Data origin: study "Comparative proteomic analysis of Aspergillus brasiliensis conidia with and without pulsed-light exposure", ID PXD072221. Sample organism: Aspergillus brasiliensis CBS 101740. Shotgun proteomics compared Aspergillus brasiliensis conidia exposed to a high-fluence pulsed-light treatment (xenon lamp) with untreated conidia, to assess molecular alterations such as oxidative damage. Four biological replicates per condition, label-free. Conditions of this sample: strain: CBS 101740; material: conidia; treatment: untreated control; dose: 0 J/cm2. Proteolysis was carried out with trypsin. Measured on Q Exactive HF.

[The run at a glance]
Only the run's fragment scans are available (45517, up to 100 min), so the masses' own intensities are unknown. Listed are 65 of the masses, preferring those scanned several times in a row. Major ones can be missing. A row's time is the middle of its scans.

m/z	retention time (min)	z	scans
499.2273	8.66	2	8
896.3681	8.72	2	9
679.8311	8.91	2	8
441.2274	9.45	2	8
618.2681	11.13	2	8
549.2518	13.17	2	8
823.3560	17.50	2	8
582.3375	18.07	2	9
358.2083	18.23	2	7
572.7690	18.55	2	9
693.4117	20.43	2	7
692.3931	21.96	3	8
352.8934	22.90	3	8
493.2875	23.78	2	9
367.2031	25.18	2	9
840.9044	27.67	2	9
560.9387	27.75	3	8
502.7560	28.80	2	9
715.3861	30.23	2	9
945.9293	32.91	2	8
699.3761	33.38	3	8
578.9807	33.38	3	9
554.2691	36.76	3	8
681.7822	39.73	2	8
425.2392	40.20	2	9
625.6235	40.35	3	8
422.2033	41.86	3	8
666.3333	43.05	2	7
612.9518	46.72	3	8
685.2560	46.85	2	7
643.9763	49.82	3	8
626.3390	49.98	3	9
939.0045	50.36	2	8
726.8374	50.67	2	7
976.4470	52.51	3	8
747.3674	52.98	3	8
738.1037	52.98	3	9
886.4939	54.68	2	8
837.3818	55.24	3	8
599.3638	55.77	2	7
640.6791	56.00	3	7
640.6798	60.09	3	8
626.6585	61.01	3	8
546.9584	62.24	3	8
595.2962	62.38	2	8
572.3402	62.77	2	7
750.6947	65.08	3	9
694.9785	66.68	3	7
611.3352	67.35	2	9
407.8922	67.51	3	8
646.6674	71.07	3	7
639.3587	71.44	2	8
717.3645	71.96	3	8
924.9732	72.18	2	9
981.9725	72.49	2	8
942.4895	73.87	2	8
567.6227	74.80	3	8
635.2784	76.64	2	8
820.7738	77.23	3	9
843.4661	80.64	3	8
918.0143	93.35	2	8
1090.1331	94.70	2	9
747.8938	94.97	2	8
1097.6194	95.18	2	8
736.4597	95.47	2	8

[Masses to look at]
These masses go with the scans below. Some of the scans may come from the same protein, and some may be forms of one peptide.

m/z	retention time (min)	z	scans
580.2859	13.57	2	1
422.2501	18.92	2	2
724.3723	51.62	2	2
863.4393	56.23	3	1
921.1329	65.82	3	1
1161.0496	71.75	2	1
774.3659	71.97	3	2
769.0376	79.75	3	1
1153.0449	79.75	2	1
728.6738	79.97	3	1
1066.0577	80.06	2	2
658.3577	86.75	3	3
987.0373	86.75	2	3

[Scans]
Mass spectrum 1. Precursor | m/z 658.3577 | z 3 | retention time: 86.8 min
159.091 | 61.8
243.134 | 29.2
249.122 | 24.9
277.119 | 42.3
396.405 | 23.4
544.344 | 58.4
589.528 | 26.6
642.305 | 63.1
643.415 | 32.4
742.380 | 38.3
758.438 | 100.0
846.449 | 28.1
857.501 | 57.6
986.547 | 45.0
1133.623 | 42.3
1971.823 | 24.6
Fragment matches: 243.134 [internal LE], 249.122 [internal FE-CO], 277.119 [internal FE], 544.344 [y5], 642.305 [b7], 643.415 [y6], 758.438 [y7], 857.501 [y8], 986.547 [y9], 1133.623 [y10]
Candidate sequences:
1. AGEAALEVVFEVDVNGILK [90%]
Protein: Endoplasmic reticulum chaperone BIP (ASPBRDRAFT_42852, A0A1L9UIM5)

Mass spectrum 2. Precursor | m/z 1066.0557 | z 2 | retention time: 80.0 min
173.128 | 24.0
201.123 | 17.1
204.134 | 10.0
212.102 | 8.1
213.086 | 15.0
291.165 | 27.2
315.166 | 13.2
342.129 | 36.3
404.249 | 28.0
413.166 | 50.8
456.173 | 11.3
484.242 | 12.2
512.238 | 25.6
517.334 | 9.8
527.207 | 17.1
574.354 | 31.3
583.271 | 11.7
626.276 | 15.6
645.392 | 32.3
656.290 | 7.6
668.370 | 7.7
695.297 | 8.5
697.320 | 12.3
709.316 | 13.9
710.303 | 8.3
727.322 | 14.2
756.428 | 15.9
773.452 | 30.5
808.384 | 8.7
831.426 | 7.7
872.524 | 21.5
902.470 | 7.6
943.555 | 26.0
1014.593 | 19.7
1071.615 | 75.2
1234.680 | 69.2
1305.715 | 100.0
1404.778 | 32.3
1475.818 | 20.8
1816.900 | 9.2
Fragment matches: 173.128 [a2], 201.123 [b2], 204.134 [y2], 212.102 [internal NP], 213.086 [internal PD], 291.165 [y3], 315.166 [b3], 342.129 [internal PDE], 404.249 [y4], 413.166 [internal PDEA], 456.173 [internal NPDE], 512.238 [internal PDEAV], 517.334 [y5], 574.354 [y6], 583.271 [internal PDEAVA], 645.392 [y7], 656.290 [b6], 709.316 [b7-H2O], 710.303 [b7-NH3], 727.322 [b7], 756.428 [y8-NH3], 773.452 [y8], 808.384 [b8-H2O], 872.524 [y9], 943.555 [y10], 1014.593 [y11], 1071.615 [y12], 1234.680 [y13], 1305.715 [y14], 1404.778 [y15], 1475.818 [y16]
Candidate sequences:
1. SINPDEAVAYGAAVQAGILSGK [99%]
Protein: Endoplasmic reticulum chaperone BIP (ASPBRDRAFT_42852, A0A1L9UIM5)

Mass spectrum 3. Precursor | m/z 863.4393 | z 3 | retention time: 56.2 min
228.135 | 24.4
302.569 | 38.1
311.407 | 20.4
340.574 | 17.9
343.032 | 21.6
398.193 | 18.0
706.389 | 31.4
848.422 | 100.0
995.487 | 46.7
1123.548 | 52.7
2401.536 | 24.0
Fragment matches: 228.135 [internal VQ], 706.389 [b6], 848.422 [y7], 995.487 [y8], 1123.548 [y9]
Candidate sequences:
1. RTFTTVVDNQTTVQFPVYQGER at M+2 [60%]
Protein: Endoplasmic reticulum chaperone BIP (ASPBRDRAFT_42852, A0A1L9UIM5), if the peptide is right

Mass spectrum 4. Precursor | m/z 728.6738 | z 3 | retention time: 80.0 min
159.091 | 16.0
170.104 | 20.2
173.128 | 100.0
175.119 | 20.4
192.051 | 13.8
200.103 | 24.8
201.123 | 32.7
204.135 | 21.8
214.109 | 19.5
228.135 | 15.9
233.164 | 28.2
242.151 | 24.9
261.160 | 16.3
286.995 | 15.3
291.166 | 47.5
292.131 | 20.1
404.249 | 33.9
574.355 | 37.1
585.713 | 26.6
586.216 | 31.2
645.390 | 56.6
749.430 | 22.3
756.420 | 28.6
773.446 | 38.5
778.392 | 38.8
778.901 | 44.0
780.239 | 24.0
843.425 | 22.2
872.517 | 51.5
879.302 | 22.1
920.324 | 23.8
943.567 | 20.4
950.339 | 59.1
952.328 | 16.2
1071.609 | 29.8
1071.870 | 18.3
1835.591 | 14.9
Compared with scan 2, the neutral mass is about 52.90 Da heavier. Shared peaks include that scan's y3, y4, y6, y7, y8, y9, y10 and y12. Shifted by that mass: scan 2's b7 to 780.239.
Fragment matches: 173.128 [a2], 200.103 [internal QA], 201.123 [b2], 204.135 [y2], 228.135 [internal IN], 242.151 [internal AVA], 291.166 [y3], 292.131 [internal AYG], 404.249 [y4], 574.355 [y6], 645.390 [y7], 756.420 [y8-NH3], 773.446 [y8], 780.239 [b7], 872.517 [y9], 879.302 [b8], 943.567 [y10], 950.339 [b9], 1071.609 [y12]
Candidate sequences:
1. SINPDEAVAYGAAVQAGILSGK + an iron(III) ion in place of three protons (+52.911 Da) (site open) [90%]
Protein: Endoplasmic reticulum chaperone BIP (ASPBRDRAFT_42852, A0A1L9UIM5)

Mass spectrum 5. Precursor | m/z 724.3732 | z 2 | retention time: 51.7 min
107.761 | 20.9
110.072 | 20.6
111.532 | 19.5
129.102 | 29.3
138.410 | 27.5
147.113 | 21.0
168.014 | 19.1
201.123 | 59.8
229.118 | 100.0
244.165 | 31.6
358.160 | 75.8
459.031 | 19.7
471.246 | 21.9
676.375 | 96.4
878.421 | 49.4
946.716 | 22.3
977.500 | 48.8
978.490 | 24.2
Fragment matches: 129.102 [y1-H2O], 147.113 [y1], 201.123 [a2], 229.118 [b2], 358.160 [b3], 471.246 [b4], 676.375 [y6], 878.421 [y8], 977.500 [y9]
Candidate sequences:
1. VEEIVSDPTMSLK [99%]
Protein: Endoplasmic reticulum chaperone BIP (ASPBRDRAFT_42852, A0A1L9UIM5)

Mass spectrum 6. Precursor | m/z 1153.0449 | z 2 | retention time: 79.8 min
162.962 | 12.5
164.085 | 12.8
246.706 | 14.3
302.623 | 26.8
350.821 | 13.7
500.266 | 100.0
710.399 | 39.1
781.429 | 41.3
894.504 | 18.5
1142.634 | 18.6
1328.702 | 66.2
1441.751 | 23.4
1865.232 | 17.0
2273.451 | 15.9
Fragment matches: 500.266 [y4], 710.399 [y6], 781.429 [y7], 1142.634 [y10], 1328.702 [y12]
Candidate sequences:
1. TNC[Carbamidomethyl]ADNTSLGEFTLAPIPPMR [90%]
Protein: Endoplasmic reticulum chaperone BIP (ASPBRDRAFT_42852, A0A1L9UIM5)

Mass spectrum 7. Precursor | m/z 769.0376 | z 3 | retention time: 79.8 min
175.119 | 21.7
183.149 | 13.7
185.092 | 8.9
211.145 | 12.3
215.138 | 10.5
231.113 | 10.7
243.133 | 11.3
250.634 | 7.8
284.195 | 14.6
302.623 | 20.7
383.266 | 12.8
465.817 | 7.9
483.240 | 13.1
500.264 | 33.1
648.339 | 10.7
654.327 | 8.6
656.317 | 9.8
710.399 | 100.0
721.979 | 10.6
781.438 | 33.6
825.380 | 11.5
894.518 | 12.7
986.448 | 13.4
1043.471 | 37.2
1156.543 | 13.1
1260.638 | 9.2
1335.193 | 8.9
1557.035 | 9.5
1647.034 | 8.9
The same neutral mass as scan 6, at another charge and at about the same time. The peaks in common include scan 6's y4, y6 and y7.
Fragment matches: 175.119 [y1], 183.149 [internal PI-CO], 211.145 [internal PI], 215.138 [internal TL], 250.634 [y4²⁺], 483.240 [y4-NH3], 500.264 [y4], 710.399 [y6], 781.438 [y7], 894.518 [y8]
Candidate sequences:
1. TNC[Carbamidomethyl]ADNTSLGEFTLAPIPPMR [90%]
Protein: Endoplasmic reticulum chaperone BIP (ASPBRDRAFT_42852, A0A1L9UIM5)
Probably co-isolated: LGLVIGPDQMPWGR, 2+, precursor 769.91. Ions: 284.195 [b3], 383.266 [b4], 986.448 [y8], 1043.471 [y9]

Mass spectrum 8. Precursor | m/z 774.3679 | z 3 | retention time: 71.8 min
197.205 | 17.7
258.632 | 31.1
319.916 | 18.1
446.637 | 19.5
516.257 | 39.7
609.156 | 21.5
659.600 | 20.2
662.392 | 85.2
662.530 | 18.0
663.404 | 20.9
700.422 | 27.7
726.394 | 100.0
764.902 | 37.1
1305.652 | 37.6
Relative to scan 7, the neutral mass is about 15.99 Da heavier. Shifted by that mass, divided by the ion's charge: scan 7's y4 to 516.257, y4²⁺ to 258.632, y6 to 726.394.
Fragment matches: 258.632 [y4²⁺], 516.257 [y4], 726.394 [y6]
Candidate sequences:
1. TNC[Carbamidomethyl]ADNTSLGEFTLAPIPPM[Oxidation]R [60%]
Protein: Endoplasmic reticulum chaperone BIP (ASPBRDRAFT_42852, A0A1L9UIM5), if the peptide is right

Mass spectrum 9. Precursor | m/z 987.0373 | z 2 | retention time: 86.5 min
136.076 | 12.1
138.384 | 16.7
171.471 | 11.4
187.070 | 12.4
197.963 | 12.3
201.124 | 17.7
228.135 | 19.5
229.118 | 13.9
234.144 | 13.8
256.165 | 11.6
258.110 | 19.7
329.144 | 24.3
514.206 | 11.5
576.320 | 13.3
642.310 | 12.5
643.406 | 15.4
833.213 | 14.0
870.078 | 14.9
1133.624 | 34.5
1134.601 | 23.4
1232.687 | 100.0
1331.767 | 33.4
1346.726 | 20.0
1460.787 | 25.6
The same neutral mass as scan 1, at another charge and at about the same time. The peaks in common include that scan's b7, y6 and y10.
Fragment matches: 187.070 [internal GE], 201.124 [internal EV-CO], 229.118 [internal EV], 256.165 [internal AAL], 258.110 [b3], 329.144 [b4], 642.310 [b7], 643.406 [y6], 1133.624 [y10], 1232.687 [y11], 1331.767 [y12], 1460.787 [y13]
Candidate sequences:
1. AGEAALEVVFEVDVNGILK [90%]
Protein: Endoplasmic reticulum chaperone BIP (ASPBRDRAFT_42852, A0A1L9UIM5)

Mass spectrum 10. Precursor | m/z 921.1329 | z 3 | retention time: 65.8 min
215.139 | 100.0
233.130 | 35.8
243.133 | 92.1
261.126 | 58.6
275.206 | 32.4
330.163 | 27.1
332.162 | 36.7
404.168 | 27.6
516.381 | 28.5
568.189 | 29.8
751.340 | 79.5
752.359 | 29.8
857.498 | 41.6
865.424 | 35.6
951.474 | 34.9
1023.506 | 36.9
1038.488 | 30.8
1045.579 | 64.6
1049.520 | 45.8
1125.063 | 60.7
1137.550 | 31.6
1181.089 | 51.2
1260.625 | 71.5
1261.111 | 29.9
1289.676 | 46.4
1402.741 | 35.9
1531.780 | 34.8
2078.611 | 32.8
Fragment matches: 215.139 [a2], 243.133 [b2], 275.206 [y2], 330.163 [b3], 516.381 [y4], 857.498 [y7], 1023.506 [y18²⁺], 1045.579 [y9], 1181.089 [y21²⁺], 1289.676 [y11], 1402.741 [y12], 1531.780 [y13]
Candidate sequences:
1. IESALSDAMAQLEIEDSTPEDLKKK [90%]
Protein: Endoplasmic reticulum chaperone BIP (ASPBRDRAFT_42852, A0A1L9UIM5)

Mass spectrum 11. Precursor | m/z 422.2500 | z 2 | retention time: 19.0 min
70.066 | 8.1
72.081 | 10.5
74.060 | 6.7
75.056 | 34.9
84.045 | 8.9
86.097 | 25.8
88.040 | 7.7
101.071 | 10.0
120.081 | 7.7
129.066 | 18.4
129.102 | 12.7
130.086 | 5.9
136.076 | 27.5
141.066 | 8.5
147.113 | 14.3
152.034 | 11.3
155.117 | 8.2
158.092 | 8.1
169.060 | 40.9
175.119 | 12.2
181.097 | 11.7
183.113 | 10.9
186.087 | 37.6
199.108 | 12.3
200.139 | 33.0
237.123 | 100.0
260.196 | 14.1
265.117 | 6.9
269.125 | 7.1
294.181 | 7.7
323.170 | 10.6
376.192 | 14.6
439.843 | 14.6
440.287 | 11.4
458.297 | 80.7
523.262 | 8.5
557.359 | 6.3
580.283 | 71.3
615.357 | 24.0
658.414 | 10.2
Fragment matches: 70.066 [imm P], 72.081 [imm V], 74.060 [imm T], 84.045 [imm Q-NH3], 86.097 [imm L/I], 101.071 [imm Q], 129.102 [y1-H2O], 130.086 [y1-NH3], 147.113 [y1], 158.092 [a2], 169.060 [b2-NH3], 186.087 [b2], 260.196 [y2], 269.125 [b3-H2O], 440.287 [y4-H2O], 458.297 [y4], 557.359 [y5], 658.414 [y6]
Candidate sequences:
1. GQTVPTIK [99%]
Protein: Endoplasmic reticulum chaperone BIP (ASPBRDRAFT_42852, A0A1L9UIM5)

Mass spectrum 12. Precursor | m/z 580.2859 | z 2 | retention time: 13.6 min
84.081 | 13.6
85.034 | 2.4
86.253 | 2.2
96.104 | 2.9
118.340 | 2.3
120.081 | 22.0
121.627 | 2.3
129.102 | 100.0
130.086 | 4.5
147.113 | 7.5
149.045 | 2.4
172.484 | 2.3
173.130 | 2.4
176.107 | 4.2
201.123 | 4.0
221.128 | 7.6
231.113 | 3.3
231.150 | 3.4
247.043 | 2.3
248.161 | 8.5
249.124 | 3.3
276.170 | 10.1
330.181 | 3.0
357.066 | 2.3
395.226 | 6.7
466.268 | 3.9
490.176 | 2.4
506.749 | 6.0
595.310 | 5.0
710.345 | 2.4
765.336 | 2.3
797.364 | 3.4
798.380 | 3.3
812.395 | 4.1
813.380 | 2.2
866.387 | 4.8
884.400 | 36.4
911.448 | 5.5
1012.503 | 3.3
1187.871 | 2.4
Fragment matches: 84.081 [imm K-NH3], 120.081 [imm F], 129.102 [y1-H2O], 130.086 [y1-NH3], 147.113 [y1], 221.128 [internal FT-CO], 231.113 [internal FT-H2O], 248.161 [y2], 249.124 [internal FT], 276.170 [b2], 395.226 [y3], 466.268 [y4], 506.749 [y9²⁺], 595.310 [y5], 710.345 [y6], 765.336 [b7], 797.364 [y7], 866.387 [y8-H2O], 884.400 [y8], 1012.503 [y9]
Candidate sequences:
1. FKSSDEAFTK [99%]
Protein: Endoplasmic reticulum chaperone BIP (ASPBRDRAFT_42852, A0A1L9UIM5)

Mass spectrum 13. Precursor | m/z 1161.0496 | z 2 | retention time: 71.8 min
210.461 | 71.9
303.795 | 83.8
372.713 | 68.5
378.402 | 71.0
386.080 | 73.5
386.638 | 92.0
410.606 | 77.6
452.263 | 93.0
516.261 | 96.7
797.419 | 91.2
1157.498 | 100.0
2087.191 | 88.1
Fragment matches: 452.263 [y4-CH4SO], 516.261 [y4], 797.419 [y7]
Candidate sequences:
1. TNC[Carbamidomethyl]ADNTSLGEFTLAPIPPM[Oxidation]R [60%]
Protein: Endoplasmic reticulum chaperone BIP (ASPBRDRAFT_42852, A0A1L9UIM5), if the peptide is right

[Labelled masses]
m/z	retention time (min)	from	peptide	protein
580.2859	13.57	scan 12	FKSSDEAFTK	Endoplasmic reticulum chaperone BIP (A0A1L9UIM5)
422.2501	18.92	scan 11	GQTVPTIK	Endoplasmic reticulum chaperone BIP (A0A1L9UIM5)
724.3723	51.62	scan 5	VEEIVSDPTMSLK	Endoplasmic reticulum chaperone BIP (A0A1L9UIM5)
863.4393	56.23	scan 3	RTFTTVVDNQTTVQFPVYQGER at M+2 (uncertain)	Endoplasmic reticulum chaperone BIP (A0A1L9UIM5), if the peptide is right
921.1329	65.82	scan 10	IESALSDAMAQLEIEDSTPEDLKKK	Endoplasmic reticulum chaperone BIP (A0A1L9UIM5)
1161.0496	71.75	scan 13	TNC[Carbamidomethyl]ADNTSLGEFTLAPIPPM[Oxidation]R (uncertain)	Endoplasmic reticulum chaperone BIP (A0A1L9UIM5), if the peptide is right
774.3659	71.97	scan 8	TNC[Carbamidomethyl]ADNTSLGEFTLAPIPPM[Oxidation]R (uncertain)	Endoplasmic reticulum chaperone BIP (A0A1L9UIM5), if the peptide is right
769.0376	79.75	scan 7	TNC[Carbamidomethyl]ADNTSLGEFTLAPIPPMR	Endoplasmic reticulum chaperone BIP (A0A1L9UIM5)
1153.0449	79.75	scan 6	TNC[Carbamidomethyl]ADNTSLGEFTLAPIPPMR	Endoplasmic reticulum chaperone BIP (A0A1L9UIM5)
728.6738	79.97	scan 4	SINPDEAVAYGAAVQAGILSGK with an iron(III) ion in place of three protons (+52.911 Da); the site is not settled	Endoplasmic reticulum chaperone BIP (A0A1L9UIM5)
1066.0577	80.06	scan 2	SINPDEAVAYGAAVQAGILSGK	Endoplasmic reticulum chaperone BIP (A0A1L9UIM5)
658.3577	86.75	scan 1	AGEAALEVVFEVDVNGILK	Endoplasmic reticulum chaperone BIP (A0A1L9UIM5)
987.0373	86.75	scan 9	AGEAALEVVFEVDVNGILK	Endoplasmic reticulum chaperone BIP (A0A1L9UIM5)

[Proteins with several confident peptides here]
- Scans 1, 2, 4, 5, 6, 7, 9, 10, 11 and 12: 7 peptides of Endoplasmic reticulum chaperone BIP (ASPBRDRAFT_42852, A0A1L9UIM5). These scans cover residues 366-387, 422-429, 453-492, 530-539, 554-566 and 575-599 of its 614 residues. Scans 3, 8 and 13 may belong here too.